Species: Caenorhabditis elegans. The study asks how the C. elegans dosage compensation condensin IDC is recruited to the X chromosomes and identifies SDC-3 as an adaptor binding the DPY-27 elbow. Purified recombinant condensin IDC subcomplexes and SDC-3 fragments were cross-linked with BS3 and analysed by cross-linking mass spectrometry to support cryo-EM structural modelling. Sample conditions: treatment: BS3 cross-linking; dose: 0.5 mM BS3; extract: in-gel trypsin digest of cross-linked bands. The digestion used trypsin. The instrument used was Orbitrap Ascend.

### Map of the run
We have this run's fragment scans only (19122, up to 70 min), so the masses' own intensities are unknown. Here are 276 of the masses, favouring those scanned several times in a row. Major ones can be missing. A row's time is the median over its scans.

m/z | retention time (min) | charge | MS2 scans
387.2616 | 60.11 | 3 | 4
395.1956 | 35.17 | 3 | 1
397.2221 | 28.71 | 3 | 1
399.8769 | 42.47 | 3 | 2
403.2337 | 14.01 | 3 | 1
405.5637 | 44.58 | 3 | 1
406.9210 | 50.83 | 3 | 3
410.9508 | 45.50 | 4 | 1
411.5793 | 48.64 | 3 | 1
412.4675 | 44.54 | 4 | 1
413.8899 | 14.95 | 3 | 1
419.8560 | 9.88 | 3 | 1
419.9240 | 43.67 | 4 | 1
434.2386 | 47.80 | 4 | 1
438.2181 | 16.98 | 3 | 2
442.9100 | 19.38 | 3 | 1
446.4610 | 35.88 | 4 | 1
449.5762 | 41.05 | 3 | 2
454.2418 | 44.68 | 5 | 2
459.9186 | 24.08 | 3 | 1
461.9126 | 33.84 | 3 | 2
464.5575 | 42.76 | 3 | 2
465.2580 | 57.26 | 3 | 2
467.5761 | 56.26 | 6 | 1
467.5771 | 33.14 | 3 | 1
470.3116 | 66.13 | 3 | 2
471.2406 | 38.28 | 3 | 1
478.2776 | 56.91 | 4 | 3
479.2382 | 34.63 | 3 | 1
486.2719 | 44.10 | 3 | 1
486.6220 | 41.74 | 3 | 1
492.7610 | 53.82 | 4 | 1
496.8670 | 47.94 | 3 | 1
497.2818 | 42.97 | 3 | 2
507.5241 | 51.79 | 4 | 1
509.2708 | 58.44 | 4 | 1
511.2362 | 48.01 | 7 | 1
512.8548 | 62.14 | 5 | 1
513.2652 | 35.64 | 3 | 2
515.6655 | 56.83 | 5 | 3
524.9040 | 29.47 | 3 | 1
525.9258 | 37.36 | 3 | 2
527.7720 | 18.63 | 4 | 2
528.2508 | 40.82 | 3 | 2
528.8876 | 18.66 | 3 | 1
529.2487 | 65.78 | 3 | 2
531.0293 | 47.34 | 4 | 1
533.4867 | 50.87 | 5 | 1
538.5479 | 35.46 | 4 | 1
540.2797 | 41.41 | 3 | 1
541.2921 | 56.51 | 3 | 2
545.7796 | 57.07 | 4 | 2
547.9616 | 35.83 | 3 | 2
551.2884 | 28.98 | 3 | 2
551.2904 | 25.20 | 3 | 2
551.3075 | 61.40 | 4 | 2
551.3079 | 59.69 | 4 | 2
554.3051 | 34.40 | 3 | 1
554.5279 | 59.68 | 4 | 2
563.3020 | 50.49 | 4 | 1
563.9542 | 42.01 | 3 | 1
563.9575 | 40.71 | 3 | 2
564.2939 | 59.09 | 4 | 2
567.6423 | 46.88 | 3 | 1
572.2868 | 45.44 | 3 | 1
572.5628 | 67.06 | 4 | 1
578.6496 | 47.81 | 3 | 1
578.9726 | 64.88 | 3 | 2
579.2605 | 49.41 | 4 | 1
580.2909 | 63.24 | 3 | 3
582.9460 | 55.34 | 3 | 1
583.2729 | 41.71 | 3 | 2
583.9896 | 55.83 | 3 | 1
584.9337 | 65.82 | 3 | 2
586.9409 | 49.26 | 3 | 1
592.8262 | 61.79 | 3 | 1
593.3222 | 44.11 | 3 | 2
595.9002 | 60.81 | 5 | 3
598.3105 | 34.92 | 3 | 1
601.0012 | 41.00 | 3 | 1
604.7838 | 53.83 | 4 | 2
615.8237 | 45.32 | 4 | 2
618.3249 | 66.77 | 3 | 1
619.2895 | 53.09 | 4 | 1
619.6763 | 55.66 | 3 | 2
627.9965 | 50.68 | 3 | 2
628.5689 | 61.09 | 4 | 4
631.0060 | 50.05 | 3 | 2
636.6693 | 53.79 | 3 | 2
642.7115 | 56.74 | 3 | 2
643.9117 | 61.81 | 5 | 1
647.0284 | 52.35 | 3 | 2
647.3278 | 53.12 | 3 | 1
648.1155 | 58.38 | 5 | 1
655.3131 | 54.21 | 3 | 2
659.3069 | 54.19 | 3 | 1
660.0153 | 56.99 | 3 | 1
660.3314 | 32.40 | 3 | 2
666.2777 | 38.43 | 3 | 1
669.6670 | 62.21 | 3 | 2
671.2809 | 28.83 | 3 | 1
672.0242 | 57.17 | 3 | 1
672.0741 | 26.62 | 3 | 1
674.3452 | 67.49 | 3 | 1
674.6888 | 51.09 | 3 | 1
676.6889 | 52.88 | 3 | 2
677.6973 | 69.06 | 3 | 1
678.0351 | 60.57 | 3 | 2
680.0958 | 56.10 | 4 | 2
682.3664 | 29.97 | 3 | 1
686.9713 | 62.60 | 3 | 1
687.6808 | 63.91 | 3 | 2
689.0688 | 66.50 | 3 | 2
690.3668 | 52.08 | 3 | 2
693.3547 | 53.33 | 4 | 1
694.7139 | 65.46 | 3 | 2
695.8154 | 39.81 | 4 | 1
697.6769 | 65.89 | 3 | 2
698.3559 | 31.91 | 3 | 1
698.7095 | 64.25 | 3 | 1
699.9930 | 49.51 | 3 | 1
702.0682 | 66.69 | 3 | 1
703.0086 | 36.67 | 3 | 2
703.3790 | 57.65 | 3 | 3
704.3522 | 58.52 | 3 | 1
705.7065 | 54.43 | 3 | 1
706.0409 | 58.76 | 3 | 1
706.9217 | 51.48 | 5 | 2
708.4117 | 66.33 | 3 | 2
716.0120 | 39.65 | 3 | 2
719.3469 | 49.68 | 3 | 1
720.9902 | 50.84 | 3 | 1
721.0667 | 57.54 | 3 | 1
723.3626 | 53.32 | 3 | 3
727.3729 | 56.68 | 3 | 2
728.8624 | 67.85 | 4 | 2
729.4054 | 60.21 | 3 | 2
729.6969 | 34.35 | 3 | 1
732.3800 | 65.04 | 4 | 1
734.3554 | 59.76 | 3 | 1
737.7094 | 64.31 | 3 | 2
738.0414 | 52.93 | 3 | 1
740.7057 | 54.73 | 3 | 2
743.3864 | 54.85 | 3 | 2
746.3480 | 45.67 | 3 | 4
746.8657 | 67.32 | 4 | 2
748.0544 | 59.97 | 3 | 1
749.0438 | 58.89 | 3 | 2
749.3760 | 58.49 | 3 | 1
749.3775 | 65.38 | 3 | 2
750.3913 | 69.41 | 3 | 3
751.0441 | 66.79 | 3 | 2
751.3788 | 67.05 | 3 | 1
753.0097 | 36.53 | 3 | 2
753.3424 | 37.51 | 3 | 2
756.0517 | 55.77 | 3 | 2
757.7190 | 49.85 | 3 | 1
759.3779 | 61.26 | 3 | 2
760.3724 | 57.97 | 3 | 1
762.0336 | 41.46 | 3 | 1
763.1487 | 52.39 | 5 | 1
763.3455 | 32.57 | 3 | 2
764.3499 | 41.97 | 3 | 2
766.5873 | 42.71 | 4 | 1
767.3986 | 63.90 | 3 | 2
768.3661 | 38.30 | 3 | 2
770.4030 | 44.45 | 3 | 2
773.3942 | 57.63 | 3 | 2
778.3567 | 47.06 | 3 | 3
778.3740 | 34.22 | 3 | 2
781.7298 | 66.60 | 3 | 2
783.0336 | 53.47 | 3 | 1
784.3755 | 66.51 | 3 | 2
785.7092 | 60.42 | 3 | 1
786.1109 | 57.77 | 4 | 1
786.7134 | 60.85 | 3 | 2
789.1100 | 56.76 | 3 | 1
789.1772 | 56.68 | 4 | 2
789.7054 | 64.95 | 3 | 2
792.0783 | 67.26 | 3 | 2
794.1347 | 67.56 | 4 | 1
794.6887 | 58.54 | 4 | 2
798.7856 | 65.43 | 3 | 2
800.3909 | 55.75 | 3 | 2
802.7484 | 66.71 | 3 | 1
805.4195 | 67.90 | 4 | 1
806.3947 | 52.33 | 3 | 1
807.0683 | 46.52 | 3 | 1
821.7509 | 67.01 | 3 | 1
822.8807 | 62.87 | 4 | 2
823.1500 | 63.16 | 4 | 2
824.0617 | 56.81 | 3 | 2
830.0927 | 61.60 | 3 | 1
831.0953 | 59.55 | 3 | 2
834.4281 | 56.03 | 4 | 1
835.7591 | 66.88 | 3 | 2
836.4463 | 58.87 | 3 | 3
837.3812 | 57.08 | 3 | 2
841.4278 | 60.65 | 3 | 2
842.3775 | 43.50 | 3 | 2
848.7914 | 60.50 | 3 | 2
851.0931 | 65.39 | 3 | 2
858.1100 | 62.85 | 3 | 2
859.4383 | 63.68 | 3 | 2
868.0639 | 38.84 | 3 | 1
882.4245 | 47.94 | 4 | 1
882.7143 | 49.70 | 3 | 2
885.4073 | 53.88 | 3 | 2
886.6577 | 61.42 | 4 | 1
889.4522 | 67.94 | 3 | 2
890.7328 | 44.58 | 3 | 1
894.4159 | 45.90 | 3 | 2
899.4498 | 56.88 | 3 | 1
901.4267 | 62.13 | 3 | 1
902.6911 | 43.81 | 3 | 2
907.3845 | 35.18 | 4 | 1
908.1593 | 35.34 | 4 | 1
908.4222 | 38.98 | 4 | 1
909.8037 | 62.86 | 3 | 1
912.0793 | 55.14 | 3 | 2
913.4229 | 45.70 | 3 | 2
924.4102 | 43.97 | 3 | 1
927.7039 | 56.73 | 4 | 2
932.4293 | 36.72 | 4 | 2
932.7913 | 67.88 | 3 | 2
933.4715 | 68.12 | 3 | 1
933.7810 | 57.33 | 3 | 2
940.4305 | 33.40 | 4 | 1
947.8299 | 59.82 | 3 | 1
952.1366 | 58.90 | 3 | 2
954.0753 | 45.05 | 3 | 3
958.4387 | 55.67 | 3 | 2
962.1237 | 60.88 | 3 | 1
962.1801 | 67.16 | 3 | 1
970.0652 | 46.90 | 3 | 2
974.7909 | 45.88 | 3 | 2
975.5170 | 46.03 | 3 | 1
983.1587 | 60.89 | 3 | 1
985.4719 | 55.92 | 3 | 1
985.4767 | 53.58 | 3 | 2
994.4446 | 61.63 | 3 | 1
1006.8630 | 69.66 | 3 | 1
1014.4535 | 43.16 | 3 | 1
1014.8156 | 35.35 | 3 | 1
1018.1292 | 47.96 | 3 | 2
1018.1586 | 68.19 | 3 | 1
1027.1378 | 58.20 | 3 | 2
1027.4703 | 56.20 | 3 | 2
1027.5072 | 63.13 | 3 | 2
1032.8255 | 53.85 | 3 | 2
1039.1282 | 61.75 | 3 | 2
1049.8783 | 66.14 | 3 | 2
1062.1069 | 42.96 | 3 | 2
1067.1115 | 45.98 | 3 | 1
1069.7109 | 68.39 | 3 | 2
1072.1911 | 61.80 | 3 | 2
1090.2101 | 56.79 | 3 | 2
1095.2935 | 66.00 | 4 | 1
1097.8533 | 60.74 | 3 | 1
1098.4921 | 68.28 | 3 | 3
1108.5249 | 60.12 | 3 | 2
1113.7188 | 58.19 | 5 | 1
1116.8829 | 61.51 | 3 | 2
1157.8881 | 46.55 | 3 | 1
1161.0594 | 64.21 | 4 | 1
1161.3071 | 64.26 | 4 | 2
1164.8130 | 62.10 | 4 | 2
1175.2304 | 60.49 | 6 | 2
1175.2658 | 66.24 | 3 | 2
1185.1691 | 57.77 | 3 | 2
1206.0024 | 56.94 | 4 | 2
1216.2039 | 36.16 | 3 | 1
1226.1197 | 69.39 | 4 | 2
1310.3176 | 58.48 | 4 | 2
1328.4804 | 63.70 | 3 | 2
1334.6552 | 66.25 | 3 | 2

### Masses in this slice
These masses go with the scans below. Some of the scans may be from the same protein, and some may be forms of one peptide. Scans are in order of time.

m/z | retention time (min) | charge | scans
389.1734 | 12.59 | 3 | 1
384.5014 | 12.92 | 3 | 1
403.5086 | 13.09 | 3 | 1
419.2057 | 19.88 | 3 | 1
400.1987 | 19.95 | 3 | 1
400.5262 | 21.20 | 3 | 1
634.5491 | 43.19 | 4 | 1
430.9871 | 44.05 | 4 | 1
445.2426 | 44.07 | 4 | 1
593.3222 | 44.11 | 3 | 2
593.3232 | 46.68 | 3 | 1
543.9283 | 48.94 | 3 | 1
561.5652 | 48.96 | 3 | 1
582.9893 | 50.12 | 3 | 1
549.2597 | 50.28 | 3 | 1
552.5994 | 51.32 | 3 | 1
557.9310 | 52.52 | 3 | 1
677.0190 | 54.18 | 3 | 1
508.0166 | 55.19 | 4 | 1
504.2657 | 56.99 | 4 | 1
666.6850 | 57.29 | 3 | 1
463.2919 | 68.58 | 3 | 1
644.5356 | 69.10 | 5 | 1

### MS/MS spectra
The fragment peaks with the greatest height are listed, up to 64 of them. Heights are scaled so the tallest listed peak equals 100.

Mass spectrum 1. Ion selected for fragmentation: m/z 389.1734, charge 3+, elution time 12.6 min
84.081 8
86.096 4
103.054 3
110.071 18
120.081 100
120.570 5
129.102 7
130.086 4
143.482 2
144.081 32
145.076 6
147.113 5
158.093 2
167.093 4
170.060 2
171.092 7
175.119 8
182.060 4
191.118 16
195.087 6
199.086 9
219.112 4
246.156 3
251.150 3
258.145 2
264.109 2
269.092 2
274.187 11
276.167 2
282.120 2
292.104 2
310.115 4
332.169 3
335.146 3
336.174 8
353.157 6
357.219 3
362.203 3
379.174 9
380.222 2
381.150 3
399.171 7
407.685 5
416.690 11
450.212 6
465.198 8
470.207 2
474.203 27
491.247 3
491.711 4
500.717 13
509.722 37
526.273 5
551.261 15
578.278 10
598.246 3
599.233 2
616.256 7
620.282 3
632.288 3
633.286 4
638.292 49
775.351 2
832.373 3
Assignments:
175.119	y1 +R
276.167	y2 +T
450.212	y3 +C[+71.0371]
551.261	y4 +T
638.292	y5 +S
775.351	y6 +H
832.373	y7 +G
416.690	y7++
474.203	y8++ +D
509.722	y9++ +A
219.112	b2 +FA
158.093	y1-NH3
620.282	y5-H2O
379.174	y6-H2O++
407.685	y7-H2O++
465.198	y8-H2O++
500.717	y9-H2O++
191.118	a2
167.093	int(GH-CO)
195.087	int(GH)
264.109	int(GHS-H2O)
282.120	int(GHS)
310.115	int(DGH)
381.150	int(ADGH)
110.071	imm H
120.081	imm F
Peptide matches:
#1 FADGHSTC[+71.0371]TR | 0.90

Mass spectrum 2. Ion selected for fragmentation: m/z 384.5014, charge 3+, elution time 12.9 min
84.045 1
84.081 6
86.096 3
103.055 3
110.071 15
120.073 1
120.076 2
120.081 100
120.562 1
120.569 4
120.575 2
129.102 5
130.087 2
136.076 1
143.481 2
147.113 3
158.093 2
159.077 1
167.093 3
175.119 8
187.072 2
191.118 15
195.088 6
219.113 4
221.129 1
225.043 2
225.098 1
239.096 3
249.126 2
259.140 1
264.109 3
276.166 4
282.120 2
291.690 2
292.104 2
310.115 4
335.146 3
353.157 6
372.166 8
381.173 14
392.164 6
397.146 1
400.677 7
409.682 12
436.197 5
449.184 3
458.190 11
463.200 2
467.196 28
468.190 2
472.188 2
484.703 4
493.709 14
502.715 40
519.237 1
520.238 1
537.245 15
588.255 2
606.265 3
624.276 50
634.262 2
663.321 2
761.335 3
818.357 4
Relative to scan 1, the neutral mass is about 14.02 Da lighter. Shared peaks include scan 1's b2, y1 and y2. Shifted by that mass: scan 1's y3 to 436.197, y4 to 537.245, y5 to 624.276, y6 to 761.335, y7 to 818.357.
Assignments:
175.119	y1 +R
276.166	y2 +T
436.197	y3 +C[+57.0215]
537.245	y4 +T
624.276	y5 +S
761.335	y6 +H
381.173	y6++
818.357	y7 +G
409.682	y7++
467.196	y8++ +D
502.715	y9++ +A
219.113	b2 +FA
158.093	y1-NH3
259.140	y2-NH3
519.237	y4-H2O
606.265	y5-H2O
372.166	y6-H2O++
400.677	y7-H2O++
458.190	y8-H2O++
493.709	y9-H2O++
191.118	a2
159.077	int(AD-CO)
167.093	int(GH-CO)
187.072	int(AD)
195.088	int(GH)
225.098	int(HS)
264.109	int(GHS-H2O)
282.120	int(GHS)
310.115	int(DGH)
397.146	int(DGHS)
110.071	imm H
120.081	imm F
Peptide matches:
#1 FADGHSTC[+57.0215]TR | 0.99

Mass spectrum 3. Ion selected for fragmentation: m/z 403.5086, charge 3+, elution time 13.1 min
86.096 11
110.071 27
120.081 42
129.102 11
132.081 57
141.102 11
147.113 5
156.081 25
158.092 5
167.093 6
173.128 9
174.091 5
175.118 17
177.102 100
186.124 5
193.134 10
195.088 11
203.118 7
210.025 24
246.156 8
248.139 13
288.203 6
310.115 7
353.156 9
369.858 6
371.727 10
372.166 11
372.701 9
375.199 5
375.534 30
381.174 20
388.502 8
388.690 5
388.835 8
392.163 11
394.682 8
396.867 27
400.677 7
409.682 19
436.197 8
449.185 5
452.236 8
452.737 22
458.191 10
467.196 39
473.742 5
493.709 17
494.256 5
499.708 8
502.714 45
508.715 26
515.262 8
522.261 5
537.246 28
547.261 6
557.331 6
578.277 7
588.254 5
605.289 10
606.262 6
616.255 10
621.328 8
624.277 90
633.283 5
Assignments: no ion series assigned
Peptide matches: not identified

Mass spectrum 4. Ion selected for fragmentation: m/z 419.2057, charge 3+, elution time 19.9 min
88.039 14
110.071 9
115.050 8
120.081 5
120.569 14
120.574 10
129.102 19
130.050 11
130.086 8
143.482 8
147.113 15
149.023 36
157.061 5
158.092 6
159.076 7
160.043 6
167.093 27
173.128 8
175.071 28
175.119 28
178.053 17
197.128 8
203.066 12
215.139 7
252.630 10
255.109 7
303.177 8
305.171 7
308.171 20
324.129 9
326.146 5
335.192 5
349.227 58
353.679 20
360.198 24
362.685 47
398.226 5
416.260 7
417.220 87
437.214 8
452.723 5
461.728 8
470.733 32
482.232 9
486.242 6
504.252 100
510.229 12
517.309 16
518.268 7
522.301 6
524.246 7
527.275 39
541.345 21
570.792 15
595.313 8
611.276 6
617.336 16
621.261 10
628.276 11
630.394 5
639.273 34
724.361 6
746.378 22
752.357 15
Assignments:
175.119	y1 +R
303.177	y2 +Q
360.198	y3 +G
417.220	y4 +G
504.252	y5 +S
252.630	y5++
617.336	y6 +L
746.378	y7 +E
470.733	y8++ +H[+57.0215]
527.275	y9++ +L
570.792	y10++ +S
203.066	b2 +DS
510.229	b4 +LH[+57.0215]
639.273	b5 +E
752.357	b6 +L
158.092	y1-NH3
486.242	y5-H2O
461.728	y8-H2O++
518.268	y9-H2O++
621.261	b5-H2O
88.039	a1
175.071	a2
482.232	a4
611.276	a5
724.361	a6
115.050	int(GG)
308.171	int(LH[+57.0215])
324.129	int(H[+57.0215]E)
437.214	int(LH[+57.0215]E)
524.246	int(SLH[+57.0215]E)
110.071	imm H
Peptide matches:
#1 DSLH[+57.0215]ELSGGQR | 0.90

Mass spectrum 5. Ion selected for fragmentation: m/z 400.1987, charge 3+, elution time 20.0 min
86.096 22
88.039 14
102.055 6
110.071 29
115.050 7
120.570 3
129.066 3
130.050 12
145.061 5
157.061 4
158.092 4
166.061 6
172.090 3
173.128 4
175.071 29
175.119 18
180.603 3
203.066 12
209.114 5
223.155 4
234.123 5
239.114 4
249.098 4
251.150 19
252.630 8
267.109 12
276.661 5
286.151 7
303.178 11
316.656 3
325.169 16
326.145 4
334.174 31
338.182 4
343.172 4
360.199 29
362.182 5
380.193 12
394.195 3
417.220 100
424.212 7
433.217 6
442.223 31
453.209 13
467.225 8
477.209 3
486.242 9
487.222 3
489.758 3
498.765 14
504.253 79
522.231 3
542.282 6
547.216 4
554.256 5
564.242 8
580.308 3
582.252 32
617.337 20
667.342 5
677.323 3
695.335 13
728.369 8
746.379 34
Relative to scan 4, the neutral mass is about 57.02 Da lighter. The peaks in common include scan 4's y1, y2, y3, y4, y5, y5++, y6 and y7. Moved by the same mass, divided by the ion's charge: scan 4's b4 to 453.209, b5 to 582.252, b6 to 695.335, y8++ to 442.223, y9++ to 498.765.
Assignments:
175.119	y1 +R
303.178	y2 +Q
360.199	y3 +G
180.603	y3++
417.220	y4 +G
209.114	y4++
504.253	y5 +S
252.630	y5++
617.337	y6 +L
746.379	y7 +E
442.223	y8++ +H
498.765	y9++ +L
542.282	y10++ +S
203.066	b2 +DS
453.209	b4 +LH
582.252	b5 +E
695.335	b6 +L
158.092	y1-NH3
286.151	y2-NH3
343.172	y3-NH3
172.090	y3-NH3++
486.242	y5-H2O
487.222	y5-NH3
728.369	y7-H2O
433.217	y8-H2O++
489.758	y9-H2O++
564.242	b5-H2O
677.323	b6-H2O
88.039	a1
175.071	a2
554.256	a5
667.342	a6
394.195	precursor-H2O+++
115.050	int(GG)
145.061	int(SG)
223.155	int(LH-CO)
239.114	int(HE-CO)
249.098	int(HE-H2O)
251.150	int(LH)
267.109	int(HE)
338.182	int(SLH)
362.182	int(LHE-H2O)
380.193	int(LHE)
467.225	int(SLHE)
86.096	imm L/I
102.055	imm E
110.071	imm H
Peptide matches:
#1 DSLHELSGGQR | 0.99

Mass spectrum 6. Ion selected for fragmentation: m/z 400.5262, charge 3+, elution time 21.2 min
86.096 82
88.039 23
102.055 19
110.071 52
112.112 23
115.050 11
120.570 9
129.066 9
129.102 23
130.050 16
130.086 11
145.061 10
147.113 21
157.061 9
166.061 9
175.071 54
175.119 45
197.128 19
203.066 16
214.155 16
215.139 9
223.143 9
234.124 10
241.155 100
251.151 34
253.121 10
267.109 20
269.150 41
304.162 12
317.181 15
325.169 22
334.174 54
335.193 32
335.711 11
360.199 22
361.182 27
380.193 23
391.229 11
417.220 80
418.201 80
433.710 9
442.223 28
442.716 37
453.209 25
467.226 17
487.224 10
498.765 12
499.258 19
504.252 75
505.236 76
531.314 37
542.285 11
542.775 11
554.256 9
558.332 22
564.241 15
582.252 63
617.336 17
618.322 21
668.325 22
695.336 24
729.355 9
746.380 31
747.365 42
Compared with scan 5, this peptide measures about 0.98 Da heavier. Shared peaks include scan 5's b2, b4, b5, b6 and y1. Shifted by that mass, divided by the ion's charge: that scan's y2 to 304.162, y3 to 361.182, y4 to 418.201, y5 to 505.236, y5++ to 253.121.
Assignments:
175.119	y1 +R
304.162	y2 +Q[+0.9840]
361.182	y3 +G
418.201	y4 +G
505.236	y5 +S
253.121	y5++
618.322	y6 +L
747.365	y7 +E
442.716	y8++ +H
499.258	y9++ +L
542.775	y10++ +S
203.066	b2 +DS
453.209	b4 +LH
582.252	b5 +E
695.336	b6 +L
487.224	y5-H2O
729.355	y7-H2O
433.710	y8-H2O++
564.241	b5-H2O
88.039	a1
175.071	a2
554.256	a5
115.050	int(GG)
145.061	int(SG)
251.151	int(LH)
267.109	int(HE)
380.193	int(LHE)
467.226	int(SLHE)
86.096	imm L/I
102.055	imm E
110.071	imm H
Peptide matches:
#1 DSLHELSGGQ[+0.9840]R | 0.95

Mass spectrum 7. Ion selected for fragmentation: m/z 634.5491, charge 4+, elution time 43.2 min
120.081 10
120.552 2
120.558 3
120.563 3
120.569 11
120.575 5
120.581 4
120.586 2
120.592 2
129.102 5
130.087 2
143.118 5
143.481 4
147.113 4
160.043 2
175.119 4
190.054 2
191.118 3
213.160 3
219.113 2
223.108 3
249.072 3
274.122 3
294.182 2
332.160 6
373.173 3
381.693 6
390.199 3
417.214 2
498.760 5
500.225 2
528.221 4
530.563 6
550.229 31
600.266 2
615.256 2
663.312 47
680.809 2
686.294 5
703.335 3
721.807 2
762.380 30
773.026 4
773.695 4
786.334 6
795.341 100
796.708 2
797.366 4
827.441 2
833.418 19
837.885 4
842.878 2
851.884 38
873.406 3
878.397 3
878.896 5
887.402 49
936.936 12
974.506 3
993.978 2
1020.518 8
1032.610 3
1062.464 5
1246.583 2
Assignments:
147.113	y1 +K
390.199	y3 +QD
550.229	y4 +C[+57.0215]
663.312	y5 +L
332.160	y5++
762.380	y6 +V
381.693	y6++
833.418	y7 +A
417.214	y7++
773.026	y21+++
796.708	y22+++ +A
219.113	b2 +FA
528.221	b5 +DGH
615.256	b6 +S
680.809	b12++
795.341	b15++ +GGD
530.563	b15+++
851.884	b16++ +I
887.402	b17++ +A
936.936	b18++ +V
129.102	y1-H2O
130.087	y1-NH3
373.173	y3-NH3
786.334	b15-H2O++
842.878	b16-H2O++
878.397	b17-H2O++
878.896	b17-NH3++
191.118	a2
500.225	a5
213.160	int(VL)
274.122	int(LC[+57.0215])
120.081	imm F
Peptide matches:
#1 FADGHSTC[+57.0215]TRLNGGDIAVLC[+57.0215]QDK | 0.99

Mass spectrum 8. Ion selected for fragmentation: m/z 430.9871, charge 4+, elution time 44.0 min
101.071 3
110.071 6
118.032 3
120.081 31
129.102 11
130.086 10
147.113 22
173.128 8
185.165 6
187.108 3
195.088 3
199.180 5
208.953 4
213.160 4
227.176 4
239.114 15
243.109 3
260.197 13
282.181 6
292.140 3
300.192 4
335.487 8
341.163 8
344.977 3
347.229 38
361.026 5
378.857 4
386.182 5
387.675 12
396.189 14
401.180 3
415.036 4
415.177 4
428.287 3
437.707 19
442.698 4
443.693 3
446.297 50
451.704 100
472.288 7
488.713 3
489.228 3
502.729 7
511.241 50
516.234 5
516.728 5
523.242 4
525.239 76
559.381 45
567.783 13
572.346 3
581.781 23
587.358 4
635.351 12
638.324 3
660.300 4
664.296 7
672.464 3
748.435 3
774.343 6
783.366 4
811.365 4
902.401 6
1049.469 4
Assignments:
147.113	y1 +K
260.197	y2 +L
347.229	y3 +S
446.297	y4 +V
559.381	y5 +I
672.464	y6 +I
239.114	b2 +TH
386.182	b3 +F
523.242	b4 +H
660.300	b5 +H
774.343	b6 +N
387.675	b6++
902.401	b7 +Q
451.704	b7++
1049.469	b8 +F
525.239	b8++
581.781	b9++ +I
638.324	b10++ +I
129.102	y1-H2O
130.086	y1-NH3
428.287	y4-H2O
442.698	b7-H2O++
516.234	b8-H2O++
516.728	b8-NH3++
185.165	int(IV-CO)
187.108	int(VS)
199.180	int(II-CO)
213.160	int(IV)
227.176	int(II)
243.109	int(NQ)
282.181	int(IVS-H2O)
300.192	int(IVS)
101.071	imm Q
110.071	imm H
120.081	imm F
Peptide matches:
#1 THFHHNQFIIVSLK | 0.99

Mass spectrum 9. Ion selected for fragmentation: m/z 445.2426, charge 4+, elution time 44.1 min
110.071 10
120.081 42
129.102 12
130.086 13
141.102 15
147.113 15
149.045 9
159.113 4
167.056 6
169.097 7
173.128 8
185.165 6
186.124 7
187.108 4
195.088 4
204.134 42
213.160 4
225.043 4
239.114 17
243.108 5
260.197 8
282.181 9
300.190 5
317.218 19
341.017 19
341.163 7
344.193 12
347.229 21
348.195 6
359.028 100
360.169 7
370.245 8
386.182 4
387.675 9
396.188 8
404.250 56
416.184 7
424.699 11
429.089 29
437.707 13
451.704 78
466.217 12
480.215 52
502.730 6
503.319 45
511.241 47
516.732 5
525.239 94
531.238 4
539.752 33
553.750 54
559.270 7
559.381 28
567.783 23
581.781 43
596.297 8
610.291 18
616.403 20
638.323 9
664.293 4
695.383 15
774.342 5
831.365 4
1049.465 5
Assignments: no ion series assigned
Peptide matches: unidentified

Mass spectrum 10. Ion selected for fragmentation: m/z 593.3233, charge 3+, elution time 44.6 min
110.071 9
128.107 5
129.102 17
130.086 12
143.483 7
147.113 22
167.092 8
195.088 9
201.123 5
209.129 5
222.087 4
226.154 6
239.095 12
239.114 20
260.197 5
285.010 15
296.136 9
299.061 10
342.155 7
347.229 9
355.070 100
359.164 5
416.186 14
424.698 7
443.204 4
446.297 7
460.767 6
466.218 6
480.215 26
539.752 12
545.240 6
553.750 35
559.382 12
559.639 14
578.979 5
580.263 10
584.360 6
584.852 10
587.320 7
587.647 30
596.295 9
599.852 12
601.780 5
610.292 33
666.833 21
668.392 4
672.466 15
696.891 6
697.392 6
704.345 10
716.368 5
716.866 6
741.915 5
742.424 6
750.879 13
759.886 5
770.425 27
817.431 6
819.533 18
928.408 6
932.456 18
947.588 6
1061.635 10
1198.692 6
Against scan 8, the neutral mass is about 57.03 Da heavier. Shared peaks include that scan's b2, y1, y2, y3, y4, y5 and y6. Shifted by that mass, divided by the ion's charge: that scan's b4 to 580.263, b6++ to 416.186, b7++ to 480.215, b8++ to 553.750, b9++ to 610.292.
Assignments:
147.113	y1 +K
260.197	y2 +L
347.229	y3 +S
446.297	y4 +V
559.382	y5 +I
672.466	y6 +I
819.533	y7 +F
947.588	y8 +Q
1061.635	y9 +N
1198.692	y10 +H
599.852	y10++
696.891	y11++ +H[+57.0215]
770.425	y12++ +F
559.639	y13+++ +H
239.114	b2 +TH
580.263	b4 +FH[+57.0215]
359.164	b5++ +H
416.186	b6++ +N
480.215	b7++ +Q
553.750	b8++ +F
610.292	b9++ +I
666.833	b10++ +I
716.368	b11++ +V
759.886	b12++ +S
129.102	y1-H2O
130.086	y1-NH3
545.240	b8-NH3++
601.780	b9-NH3++
750.879	b12-H2O++
587.320	precursor-H2O+++
587.647	precursor-NH3+++
201.123	int(SL)
342.155	int(FH[+57.0215])
110.071	imm H
697.392	y11++ iso1
716.866	b11++ iso1
Peptide matches:
#1 THFH[+57.0215]HNQFIIVSLK | 0.65
#2 TH[+57.0215]FHHNQFIIVSLK | 0.05
Localization is not certain.

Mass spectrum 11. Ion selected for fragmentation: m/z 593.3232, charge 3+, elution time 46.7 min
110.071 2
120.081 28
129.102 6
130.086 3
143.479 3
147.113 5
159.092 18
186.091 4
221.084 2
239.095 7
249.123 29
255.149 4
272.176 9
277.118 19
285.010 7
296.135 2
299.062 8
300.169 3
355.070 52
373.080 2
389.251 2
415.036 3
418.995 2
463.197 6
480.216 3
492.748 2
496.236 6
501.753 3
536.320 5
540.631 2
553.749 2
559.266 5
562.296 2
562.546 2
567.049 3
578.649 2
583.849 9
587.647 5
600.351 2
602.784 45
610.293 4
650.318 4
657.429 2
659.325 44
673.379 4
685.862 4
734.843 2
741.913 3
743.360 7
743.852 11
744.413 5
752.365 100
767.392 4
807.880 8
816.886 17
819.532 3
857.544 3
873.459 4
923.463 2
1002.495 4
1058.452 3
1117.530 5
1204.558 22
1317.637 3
Assignments:
147.113	y1 +K
819.532	y7
741.913	y12++
296.135	b2 +TH[+57.0215]
480.216	b7++
553.749	b8++ +F
610.293	b9++ +I
129.102	y1-H2O
130.086	y1-NH3
587.647	precursor-NH3+++
110.071	imm H
120.081	imm F
Peptide matches:
#1 TH[+57.0215]FHHNQFIIVSLK | 0.30
#2 [+57.0215]-THFHHNQFIIVSLK | 0.10
Localization is not certain.

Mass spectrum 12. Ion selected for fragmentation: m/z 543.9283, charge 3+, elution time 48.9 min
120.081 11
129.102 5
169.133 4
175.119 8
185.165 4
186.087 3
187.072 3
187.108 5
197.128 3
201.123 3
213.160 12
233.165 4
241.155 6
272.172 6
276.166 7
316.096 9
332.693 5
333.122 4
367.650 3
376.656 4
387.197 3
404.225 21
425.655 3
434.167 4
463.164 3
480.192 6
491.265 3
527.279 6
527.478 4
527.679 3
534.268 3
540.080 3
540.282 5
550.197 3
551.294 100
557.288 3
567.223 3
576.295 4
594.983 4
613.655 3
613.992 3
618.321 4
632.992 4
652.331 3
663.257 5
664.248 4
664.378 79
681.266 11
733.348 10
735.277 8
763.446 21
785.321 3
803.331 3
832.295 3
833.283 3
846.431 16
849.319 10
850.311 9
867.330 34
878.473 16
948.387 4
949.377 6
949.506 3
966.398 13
Assignments:
175.119	y1 +R
276.166	y2 +T
404.225	y3 +Q
551.294	y4 +F
664.378	y5 +L
332.693	y5++
763.446	y6 +V
878.473	y7 +D
949.506	y8 +A
186.087	b2 +QG
333.122	b3 +M[+15.9949]
480.192	b4 +F
567.223	b5 +S
681.266	b6 +N
867.330	b8 +AD
966.398	b9 +V
387.197	y3-NH3
534.268	y4-NH3
316.096	b3-NH3
463.164	b4-NH3
550.197	b5-NH3
663.257	b6-H2O
735.277	b7-NH3
803.331	b8-CH4SO
849.319	b8-H2O
850.311	b8-NH3
948.387	b9-H2O
949.377	b9-NH3
185.165	int(VL-CO)
187.072	int(AD)
213.160	int(VL)
120.081	imm F
Peptide matches:
#1 QGM[+15.9949]FSNADVLFQTR | 0.99

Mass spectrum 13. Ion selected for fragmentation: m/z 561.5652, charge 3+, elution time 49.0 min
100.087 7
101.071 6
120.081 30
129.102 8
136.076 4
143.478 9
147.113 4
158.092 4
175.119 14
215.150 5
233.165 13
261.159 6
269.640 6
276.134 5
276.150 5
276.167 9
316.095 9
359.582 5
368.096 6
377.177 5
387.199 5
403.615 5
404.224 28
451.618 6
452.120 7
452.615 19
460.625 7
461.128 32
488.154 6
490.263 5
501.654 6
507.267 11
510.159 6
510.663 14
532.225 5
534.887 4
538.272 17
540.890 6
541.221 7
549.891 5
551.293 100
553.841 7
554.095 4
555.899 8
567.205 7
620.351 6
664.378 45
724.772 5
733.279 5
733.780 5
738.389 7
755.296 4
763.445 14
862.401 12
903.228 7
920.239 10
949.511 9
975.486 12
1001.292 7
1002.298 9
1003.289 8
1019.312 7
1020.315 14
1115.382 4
Assignments:
175.119	y1 +R
276.167	y2 +T
404.224	y3 +Q
551.293	y4 +F
276.150	y4++
664.378	y5 +L
763.445	y6 +V
920.239	b8
1019.312	b9 +V
387.199	y3-NH3
316.095	b3-NH3
1001.292	b9-H2O
101.071	a1
158.092	a2
233.165	int(LF-CO)
261.159	int(LF)
276.134	int(FQ)
490.263	int(LFQT)
120.081	imm F
1002.298	b9-H2O iso1
Peptide matches:
#1 QGM[+15.9949]FSNADVLFQTR and an iron(III) ion in place of three protons (+52.911 Da), position not fixed by the fragments | 0.40

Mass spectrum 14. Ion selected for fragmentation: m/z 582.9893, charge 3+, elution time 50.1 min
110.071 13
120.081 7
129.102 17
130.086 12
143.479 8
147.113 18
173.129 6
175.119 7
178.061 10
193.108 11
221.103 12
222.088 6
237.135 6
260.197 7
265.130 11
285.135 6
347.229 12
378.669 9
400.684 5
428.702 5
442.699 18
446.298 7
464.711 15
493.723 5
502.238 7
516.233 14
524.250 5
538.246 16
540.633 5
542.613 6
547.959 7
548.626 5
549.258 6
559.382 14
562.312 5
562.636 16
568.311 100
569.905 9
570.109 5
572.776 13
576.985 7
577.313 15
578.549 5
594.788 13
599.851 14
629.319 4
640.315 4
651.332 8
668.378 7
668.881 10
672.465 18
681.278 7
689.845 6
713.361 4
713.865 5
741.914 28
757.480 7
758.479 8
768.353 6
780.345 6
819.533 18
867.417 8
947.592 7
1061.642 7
Against scan 8, the neutral mass is about 26.03 Da heavier. Shared peaks include that scan's y1, y2, y3, y4, y5 and y6. Shifted by that mass, divided by the ion's charge: scan 8's b4 to 549.258, b6++ to 400.684, b7++ to 464.711, b8++ to 538.246, b9++ to 594.788.
Assignments:
147.113	y1 +K
260.197	y2 +L
347.229	y3 +S
446.298	y4 +V
559.382	y5 +I
672.465	y6 +I
819.533	y7 +F
947.592	y8 +Q
1061.642	y9 +N
599.851	y10++ +H
668.378	y11++ +H
741.914	y12++ +F
540.633	y13+++ +H
265.130	b2 +[+26.0157]-TH
549.258	b4 +FH
400.684	b6++ +HN
464.711	b7++ +Q
538.246	b8++ +F
594.788	b9++ +I
651.332	b10++ +I
129.102	y1-H2O
130.086	y1-NH3
237.135	a2
576.985	precursor-H2O+++
577.313	precursor-NH3+++
285.135	int(HF)
110.071	imm H
120.081	imm F
668.881	y11++ iso1
Peptide matches:
#1 [+26.0157]-THFHHNQFIIVSLK | 0.70

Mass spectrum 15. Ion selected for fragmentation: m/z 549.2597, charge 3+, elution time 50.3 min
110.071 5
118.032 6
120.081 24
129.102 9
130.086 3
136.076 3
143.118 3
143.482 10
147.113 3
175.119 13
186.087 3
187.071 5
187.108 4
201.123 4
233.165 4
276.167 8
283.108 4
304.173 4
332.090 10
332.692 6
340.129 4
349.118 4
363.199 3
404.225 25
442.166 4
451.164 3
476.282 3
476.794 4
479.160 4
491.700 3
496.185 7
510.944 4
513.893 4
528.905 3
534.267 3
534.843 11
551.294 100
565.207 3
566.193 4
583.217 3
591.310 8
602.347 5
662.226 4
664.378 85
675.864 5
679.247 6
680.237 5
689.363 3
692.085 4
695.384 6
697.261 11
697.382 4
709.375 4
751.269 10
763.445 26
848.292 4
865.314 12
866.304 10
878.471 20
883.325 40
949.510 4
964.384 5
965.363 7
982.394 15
Against scan 12, the neutral mass is about 15.99 Da heavier. The peaks in common include scan 12's y2, y3, y4, y5, y5++, y6, y7 and y8. Shifted by that mass: that scan's b3 to 349.118, b4 to 496.185, b5 to 583.217, b6 to 697.261, b8 to 883.325.
Assignments:
175.119	y1 +R
276.167	y2 +T
404.225	y3 +Q
551.294	y4 +F
664.378	y5 +L
332.692	y5++
763.445	y6 +V
878.471	y7 +D
949.510	y8 +A
186.087	b2 +QG
349.118	b3 +M[+31.9898]
496.185	b4 +F
583.217	b5 +S
697.261	b6 +N
883.325	b8 +AD
982.394	b9 +V
534.267	y4-NH3
332.090	b3-NH3
479.160	b4-NH3
565.207	b5-H2O
566.193	b5-NH3
679.247	b6-H2O
680.237	b6-NH3
751.269	b7-NH3
865.314	b8-H2O
866.304	b8-NH3
964.384	b9-H2O
965.363	b9-NH3
187.071	int(AD)
120.081	imm F
Peptide matches:
#1 QGM[+31.9898]FSNADVLFQTR | 0.90

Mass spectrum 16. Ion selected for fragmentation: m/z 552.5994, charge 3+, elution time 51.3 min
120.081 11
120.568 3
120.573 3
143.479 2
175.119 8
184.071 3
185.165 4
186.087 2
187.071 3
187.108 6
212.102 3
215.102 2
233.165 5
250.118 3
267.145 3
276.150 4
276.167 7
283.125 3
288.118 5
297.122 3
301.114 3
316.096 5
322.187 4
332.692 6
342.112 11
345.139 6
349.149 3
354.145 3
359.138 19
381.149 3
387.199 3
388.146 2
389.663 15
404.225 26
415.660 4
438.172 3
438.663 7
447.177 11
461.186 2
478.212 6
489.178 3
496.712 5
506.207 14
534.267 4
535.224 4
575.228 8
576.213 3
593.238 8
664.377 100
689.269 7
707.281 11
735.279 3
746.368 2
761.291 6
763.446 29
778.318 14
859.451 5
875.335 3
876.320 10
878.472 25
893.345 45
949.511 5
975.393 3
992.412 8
Against scan 12, the neutral mass is about 26.01 Da heavier. The peaks in common include that scan's y1, y2, y3, y5, y5++, y6, y7 and y8. Shifted by that mass: that scan's b2 to 212.102, b3 to 359.138, b4 to 506.207, b5 to 593.238, b6 to 707.281.
Assignments:
175.119	y1 +R
276.167	y2 +T
404.225	y3 +Q
276.150	y4++ +F
664.377	y5 +L
332.692	y5++
763.446	y6 +V
878.472	y7 +D
949.511	y8 +A
212.102	b2 +[+26.0157]-QG
359.138	b3 +M[+15.9949]
506.207	b4 +F
593.238	b5 +S
707.281	b6 +N
778.318	b7 +A
893.345	b8 +D
992.412	b9 +V
387.199	y3-NH3
534.267	y4-NH3
267.145	y4-H2O++
342.112	b3-NH3
489.178	b4-NH3
575.228	b5-H2O
576.213	b5-NH3
689.269	b6-H2O
761.291	b7-NH3
875.335	b8-H2O
876.320	b8-NH3
975.393	b9-NH3
478.212	a4
186.087	int(NA)
187.071	int(AD)
187.108	int(DV-CO)
215.102	int(DV)
301.114	int(NAD)
349.149	int(FSN)
388.146	int(SNAD)
120.081	imm F
Peptide matches:
#1 [+26.0157]-QGM[+15.9949]FSNADVLFQTR | 0.90

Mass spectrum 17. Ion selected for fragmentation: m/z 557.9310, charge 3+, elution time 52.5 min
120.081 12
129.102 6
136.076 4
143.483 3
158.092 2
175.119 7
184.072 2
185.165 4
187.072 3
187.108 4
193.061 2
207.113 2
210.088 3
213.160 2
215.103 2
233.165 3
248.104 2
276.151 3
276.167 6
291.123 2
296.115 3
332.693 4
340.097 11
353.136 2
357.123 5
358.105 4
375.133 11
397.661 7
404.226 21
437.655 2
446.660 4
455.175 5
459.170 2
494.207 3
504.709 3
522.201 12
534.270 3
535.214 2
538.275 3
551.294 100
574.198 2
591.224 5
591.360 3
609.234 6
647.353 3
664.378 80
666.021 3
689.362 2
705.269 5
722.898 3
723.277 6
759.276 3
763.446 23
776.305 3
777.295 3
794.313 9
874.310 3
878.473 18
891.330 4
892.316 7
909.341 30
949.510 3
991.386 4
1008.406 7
Compared with scan 12, this peptide measures about 42.01 Da heavier. Recurring here: scan 12's y2, y3, y4, y5, y5++, y6, y7 and y8. Shifted by that mass: scan 12's b3 to 375.133, b4 to 522.201, b5 to 609.234, b6 to 723.277, b8 to 909.341.
Assignments:
175.119	y1 +R
276.167	y2 +T
404.226	y3 +Q
551.294	y4 +F
276.151	y4++
664.378	y5 +L
332.693	y5++
763.446	y6 +V
878.473	y7 +D
949.510	y8 +A
375.133	b3 +[+42.0106]-QGM[+15.9949]
522.201	b4 +F
609.234	b5 +S
723.277	b6 +N
794.313	b7 +A
909.341	b8 +D
1008.406	b9 +V
158.092	y1-NH3
534.270	y4-NH3
647.353	y5-NH3
210.088	b2-H2O
357.123	b3-H2O
358.105	b3-NH3
591.224	b5-H2O
705.269	b6-H2O
776.305	b7-H2O
777.295	b7-NH3
891.330	b8-H2O
892.316	b8-NH3
991.386	b9-NH3
494.207	a4
185.165	int(VL-CO)
187.072	int(AD)
187.108	int(DV-CO)
213.160	int(VL)
215.103	int(DV)
120.081	imm F
Peptide matches:
#1 [+42.0106]-QGM[+15.9949]FSNADVLFQTR | 0.85

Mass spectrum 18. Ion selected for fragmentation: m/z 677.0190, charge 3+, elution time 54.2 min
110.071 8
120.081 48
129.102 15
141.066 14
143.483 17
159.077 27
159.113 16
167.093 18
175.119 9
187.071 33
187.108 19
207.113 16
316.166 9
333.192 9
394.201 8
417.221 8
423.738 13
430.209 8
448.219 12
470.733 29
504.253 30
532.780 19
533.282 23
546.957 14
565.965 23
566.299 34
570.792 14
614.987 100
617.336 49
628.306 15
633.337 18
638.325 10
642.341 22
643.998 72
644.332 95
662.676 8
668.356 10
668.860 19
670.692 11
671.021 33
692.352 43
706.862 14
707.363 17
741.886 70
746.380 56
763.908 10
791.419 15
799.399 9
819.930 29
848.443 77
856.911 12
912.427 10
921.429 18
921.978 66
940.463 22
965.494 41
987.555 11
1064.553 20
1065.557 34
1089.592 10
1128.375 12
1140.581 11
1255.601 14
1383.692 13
Compared with scan 4, the neutral mass is about 773.44 Da heavier. Shared peaks include that scan's y1, y4, y5, y6, y7, y8++ and y10++.
Assignments:
175.119	y1 +R
417.221	y4 +GGQ
504.253	y5 +S
617.336	y6 +L
746.380	y7 +E
940.463	y8 +H[+57.0215]
470.733	y8++
1140.581	y10 +SL
570.792	y10++
1255.601	y11 +D
628.306	y11++
1383.692	y12 +K
692.352	y12++
741.886	y13++ +V
791.419	y14++ +V
819.930	y15++ +G
848.443	y16++ +G
565.965	y16+++
921.978	y17++ +F
614.987	y17+++
965.494	y18++ +S
643.998	y18+++
187.108	b2 +VS
448.219	b5 +FGG
1089.592	b11
642.341	b12++ +H[+57.0215]
706.862	b13++ +E
316.166	b3-H2O
430.209	b5-H2O
633.337	b12-H2O++
159.113	a2
671.021	precursor-H2O+++
110.071	imm H
120.081	imm F
566.299	y16+++ iso1
644.332	y18+++ iso1
707.363	b13++ iso1
Peptide matches:
#1 VSFGGVVKDSLH[+57.0215]ELSGGQR | 0.90

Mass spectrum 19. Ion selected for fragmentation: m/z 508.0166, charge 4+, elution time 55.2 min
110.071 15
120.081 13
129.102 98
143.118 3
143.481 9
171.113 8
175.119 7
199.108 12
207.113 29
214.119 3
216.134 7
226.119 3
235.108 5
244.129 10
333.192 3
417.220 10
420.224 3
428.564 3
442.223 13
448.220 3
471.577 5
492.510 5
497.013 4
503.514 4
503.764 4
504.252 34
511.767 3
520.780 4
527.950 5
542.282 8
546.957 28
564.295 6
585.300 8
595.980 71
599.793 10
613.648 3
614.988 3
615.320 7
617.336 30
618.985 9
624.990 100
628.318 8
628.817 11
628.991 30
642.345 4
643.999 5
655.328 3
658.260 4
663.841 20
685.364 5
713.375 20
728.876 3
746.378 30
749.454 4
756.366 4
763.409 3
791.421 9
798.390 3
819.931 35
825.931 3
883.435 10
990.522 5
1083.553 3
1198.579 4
The same neutral mass as scan 18, at another charge. A modification may sit on another residue here, which would move the fragments between the two sites. Recurring here: scan 18's b12++, y1, y4, y5, y6 and y7.
Assignments:
175.119	y1 +R
417.220	y4 +GGQ
504.252	y5 +S
617.336	y6 +L
746.378	y7 +E
883.435	y8 +H
442.223	y8++
1083.553	y10 +SL
542.282	y10++
1198.579	y11 +D
599.793	y11++
663.841	y12++ +K
713.375	y13++ +V
791.421	y15++ +GV
527.950	y15+++
819.931	y16++ +G
546.957	y16+++
595.980	y17+++ +F
624.990	y18+++ +S
244.129	b2 +[+57.0215]-VS
448.220	b4 +FG
642.345	b12++
428.564	b12+++
471.577	b13+++ +E
763.409	b14++ +L
618.985	b18+++
655.328	y12-NH3++
226.119	b2-H2O
685.364	b7-H2O
129.102	a1
216.134	a2
420.224	a4
503.514	precursor-H2O++++
503.764	precursor-NH3++++
207.113	int(SF-CO)
214.119	int(GGV)
235.108	int(SF)
110.071	imm H
120.081	imm F
Peptide matches:
#1 [+57.0215]-VSFGGVVKDSLHELSGGQR | 0.60

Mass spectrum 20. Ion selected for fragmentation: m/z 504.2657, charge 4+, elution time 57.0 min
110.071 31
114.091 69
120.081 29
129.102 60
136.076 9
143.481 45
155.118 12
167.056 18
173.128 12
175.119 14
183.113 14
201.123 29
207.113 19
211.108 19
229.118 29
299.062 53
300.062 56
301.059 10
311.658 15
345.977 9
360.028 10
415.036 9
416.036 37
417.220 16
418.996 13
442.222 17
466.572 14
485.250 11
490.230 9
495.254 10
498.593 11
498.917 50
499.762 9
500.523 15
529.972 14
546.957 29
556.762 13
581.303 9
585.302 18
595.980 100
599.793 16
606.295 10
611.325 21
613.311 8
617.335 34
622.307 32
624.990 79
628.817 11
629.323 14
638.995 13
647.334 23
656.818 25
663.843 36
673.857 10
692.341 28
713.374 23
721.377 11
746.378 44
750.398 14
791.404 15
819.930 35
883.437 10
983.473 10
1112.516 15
Relative to scan 18, this peptide measures about 15.00 Da lighter. Recurring here: that scan's y1, y4, y6 and y7.
Assignments:
175.119	y1 +R
417.220	y4 +GGQ
617.335	y6 +LS
746.378	y7 +E
883.437	y8 +H
442.222	y8++
599.793	y11++ +DSL
663.843	y12++ +K
713.374	y13++ +V
819.930	y16++ +GGV
546.957	y16+++
595.980	y17+++ +F
624.990	y18+++ +S
229.118	b2 +[+42.0106]-VS
490.230	b5 +FGG
466.572	b13+++
211.108	b2-H2O
114.091	a1
201.123	a2
499.762	precursor-H2O++++
110.071	imm H
120.081	imm F
Peptide matches:
#1 [+42.0106]-VSFGGVVKDSLHELSGGQR | 0.75

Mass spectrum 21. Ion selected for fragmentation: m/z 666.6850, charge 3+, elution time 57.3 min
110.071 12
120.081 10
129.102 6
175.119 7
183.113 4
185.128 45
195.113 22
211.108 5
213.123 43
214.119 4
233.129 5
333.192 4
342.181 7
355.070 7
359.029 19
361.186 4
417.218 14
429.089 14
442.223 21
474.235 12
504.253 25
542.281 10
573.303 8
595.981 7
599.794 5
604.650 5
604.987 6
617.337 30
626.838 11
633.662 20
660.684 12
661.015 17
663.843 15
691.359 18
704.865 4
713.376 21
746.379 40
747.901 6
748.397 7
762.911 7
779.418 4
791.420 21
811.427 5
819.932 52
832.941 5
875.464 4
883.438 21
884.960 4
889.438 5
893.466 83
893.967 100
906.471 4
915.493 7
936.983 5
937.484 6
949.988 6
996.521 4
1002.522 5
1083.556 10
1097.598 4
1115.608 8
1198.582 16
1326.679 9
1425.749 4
Against scan 18, this peptide measures about 31.00 Da lighter. Shared peaks include scan 18's y1, y5, y6 and y7. Shifted by that mass, divided by the ion's charge: that scan's b5 to 417.218 (b4 here), b12++ to 626.838, b13++ to 691.359.
Assignments:
175.119	y1 +R
504.253	y5
617.337	y6 +L
746.379	y7 +E
883.438	y8 +H
442.223	y8++
996.521	y9 +L
1083.556	y10 +S
542.281	y10++
1198.582	y11 +D
599.794	y11++
1326.679	y12 +K
663.843	y12++
1425.749	y13 +V
713.376	y13++
762.911	y14++ +V
893.466	y17++ +FGG
595.981	y17+++
936.983	y18++ +S
213.123	b2 +[+26.0157]-VS
417.218	b4 +FG
474.235	b5 +G
573.303	b6 +V
915.493	b9 +VKD
1002.522	b10 +S
1115.608	b11 +L
626.838	b12++ +H
691.359	b13++ +E
747.901	b14++ +L
791.420	b15++ +S
819.932	b16++ +G
704.865	y13-NH3++
884.960	y17-NH3++
195.113	b2-H2O
342.181	b3-H2O
1097.598	b11-H2O
185.128	a2
660.684	precursor-H2O+++
661.015	precursor-NH3+++
214.119	int(GGV)
361.186	int(FGGV)
110.071	imm H
120.081	imm F
748.397	b14++ iso1
893.967	y17++ iso1
937.484	y18++ iso1
Peptide matches:
#1 [+26.0157]-VSFGGVVKDSLHELSGGQR | 0.80

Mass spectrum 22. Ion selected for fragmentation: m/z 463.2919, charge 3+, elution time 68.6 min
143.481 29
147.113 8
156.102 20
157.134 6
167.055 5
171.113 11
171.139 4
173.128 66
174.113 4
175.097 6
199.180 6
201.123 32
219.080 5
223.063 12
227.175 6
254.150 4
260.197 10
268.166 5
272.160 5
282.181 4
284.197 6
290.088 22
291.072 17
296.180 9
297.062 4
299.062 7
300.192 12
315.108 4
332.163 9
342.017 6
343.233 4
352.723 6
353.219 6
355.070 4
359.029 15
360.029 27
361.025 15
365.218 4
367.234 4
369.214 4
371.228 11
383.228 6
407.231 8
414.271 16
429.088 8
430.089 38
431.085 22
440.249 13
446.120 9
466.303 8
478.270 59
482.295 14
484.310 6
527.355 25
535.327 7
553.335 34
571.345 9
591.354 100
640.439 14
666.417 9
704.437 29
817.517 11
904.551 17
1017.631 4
Assignments:
147.113	y1 +K
260.197	y2 +L
407.231	y3 +M[+15.9949]
478.270	y4 +A
591.354	y5 +L
296.180	y5++
704.437	y6 +I
352.723	y6++
817.517	y7 +L
904.551	y8 +S
1017.631	y9 +L
201.123	b2 +SL
300.192	b3 +V
371.228	b4 +A
484.310	b5 +L
571.345	b6 +S
414.271	y4-CH4SO
527.355	y5-CH4SO
640.439	y6-CH4SO
282.181	b3-H2O
353.219	b4-H2O
466.303	b5-H2O
553.335	b6-H2O
666.417	b7-H2O
173.128	a2
343.233	a4
171.113	int(VA)
199.180	int(LI-CO)
219.080	int(AM[+15.9949])
227.175	int(LI)
254.150	int(ALS-H2O)
272.160	int(ALS)
284.197	int(LVA)
332.163	int(LAM[+15.9949])
Peptide matches:
#1 SLVALSLILAM[+15.9949]LK | 0.99

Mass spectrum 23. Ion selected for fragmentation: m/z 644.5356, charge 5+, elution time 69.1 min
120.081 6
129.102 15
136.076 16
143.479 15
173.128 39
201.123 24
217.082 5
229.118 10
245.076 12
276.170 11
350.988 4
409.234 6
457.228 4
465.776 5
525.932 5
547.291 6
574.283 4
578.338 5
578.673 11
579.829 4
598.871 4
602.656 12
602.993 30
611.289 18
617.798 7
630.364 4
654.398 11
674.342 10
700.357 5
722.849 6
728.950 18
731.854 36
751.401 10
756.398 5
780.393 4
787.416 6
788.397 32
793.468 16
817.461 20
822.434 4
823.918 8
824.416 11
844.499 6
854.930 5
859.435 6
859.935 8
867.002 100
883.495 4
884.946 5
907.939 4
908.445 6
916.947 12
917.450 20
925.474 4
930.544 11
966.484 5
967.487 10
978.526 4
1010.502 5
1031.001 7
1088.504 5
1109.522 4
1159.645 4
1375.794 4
Assignments:
611.289	y5
1010.502	y9
574.283	y10++ +H
617.798	y11++ +S
674.342	y12++ +L
731.854	y13++ +D
788.397	y14++ +L
525.932	y14+++
823.918	y15++ +A
859.435	y16++ +A
916.947	y17++ +D
966.484	y18++ +V
1031.001	y19++ +E
276.170	b2 +FK
654.398	b6
817.461	b7 +Y
409.234	b7++
930.544	b8 +I
465.776	b8++
579.829	b10++ +LD
751.401	b13++ +EVD
822.434	b15++ +AA
129.102	y1-H2O
547.291	y5-CH4SO
722.849	y13-H2O++
756.398	y14-CH4SO++
884.946	y17-CH4SO++
907.939	y17-H2O++
457.228	int(LDEV)
120.081	imm F
136.076	imm Y
824.416	y15++ iso1
859.935	y16++ iso1
908.445	y17-H2O++ iso1
917.450	y17++ iso1
Peptide matches:
#1 FKPAPLYILDEVDAALDLSHTANIGM[+15.9949]M[+15.9949]IK | 0.99

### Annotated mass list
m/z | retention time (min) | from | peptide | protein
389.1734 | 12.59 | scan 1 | FADGHSTC[+71.0371]TR | mix-1
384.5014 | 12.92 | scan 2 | FADGHSTC[+57.0215]TR | mix-1
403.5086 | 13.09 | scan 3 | not assigned | -
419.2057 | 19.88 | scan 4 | DSLH[+57.0215]ELSGGQR | mix-1
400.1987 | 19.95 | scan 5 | DSLHELSGGQR | mix-1
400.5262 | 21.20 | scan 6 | DSLHELSGGQ[+0.9840]R | mix-1
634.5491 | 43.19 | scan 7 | FADGHSTC[+57.0215]TRLNGGDIAVLC[+57.0215]QDK | mix-1
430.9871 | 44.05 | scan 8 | THFHHNQFIIVSLK | mix-1
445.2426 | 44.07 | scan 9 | not assigned | -
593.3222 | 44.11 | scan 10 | THFH[+57.0215]HNQFIIVSLK (uncertain) | mix-1, if the peptide is right
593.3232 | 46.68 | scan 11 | TH[+57.0215]FHHNQFIIVSLK (only a guess) | mix-1, if the peptide is right
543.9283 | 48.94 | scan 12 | QGM[+15.9949]FSNADVLFQTR | mix-1
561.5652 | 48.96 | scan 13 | QGM[+15.9949]FSNADVLFQTR and an iron(III) ion in place of three protons (+52.911 Da), position not fixed by the fragments (only a guess) | mix-1, if the peptide is right
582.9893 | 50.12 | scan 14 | [+26.0157]-THFHHNQFIIVSLK (uncertain) | mix-1, if the peptide is right
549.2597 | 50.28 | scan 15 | QGM[+31.9898]FSNADVLFQTR | mix-1
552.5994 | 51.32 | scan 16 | [+26.0157]-QGM[+15.9949]FSNADVLFQTR | mix-1
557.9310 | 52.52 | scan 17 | [+42.0106]-QGM[+15.9949]FSNADVLFQTR | mix-1
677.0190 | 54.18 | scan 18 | VSFGGVVKDSLH[+57.0215]ELSGGQR | mix-1
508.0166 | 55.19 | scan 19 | [+57.0215]-VSFGGVVKDSLHELSGGQR (uncertain) | mix-1, if the peptide is right
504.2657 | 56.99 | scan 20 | [+42.0106]-VSFGGVVKDSLHELSGGQR (uncertain) | mix-1, if the peptide is right
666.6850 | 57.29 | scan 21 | [+26.0157]-VSFGGVVKDSLHELSGGQR (uncertain) | mix-1, if the peptide is right
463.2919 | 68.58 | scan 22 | SLVALSLILAM[+15.9949]LK | mix-1
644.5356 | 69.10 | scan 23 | FKPAPLYILDEVDAALDLSHTANIGM[+15.9949]M[+15.9949]IK | mix-1

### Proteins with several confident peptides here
- Scans 1, 2, 4, 5, 6, 7, 8, 12, 15, 16, 17, 18, 22 and 23: 8 peptides of Mitotic chromosome and X-chromosome-associated protein mix-1 (mix-1, Q09591). These scans cover residues 1087-1198 of its 1244 residues. Scans 10, 11, 13, 14, 19, 20 and 21 may belong here too.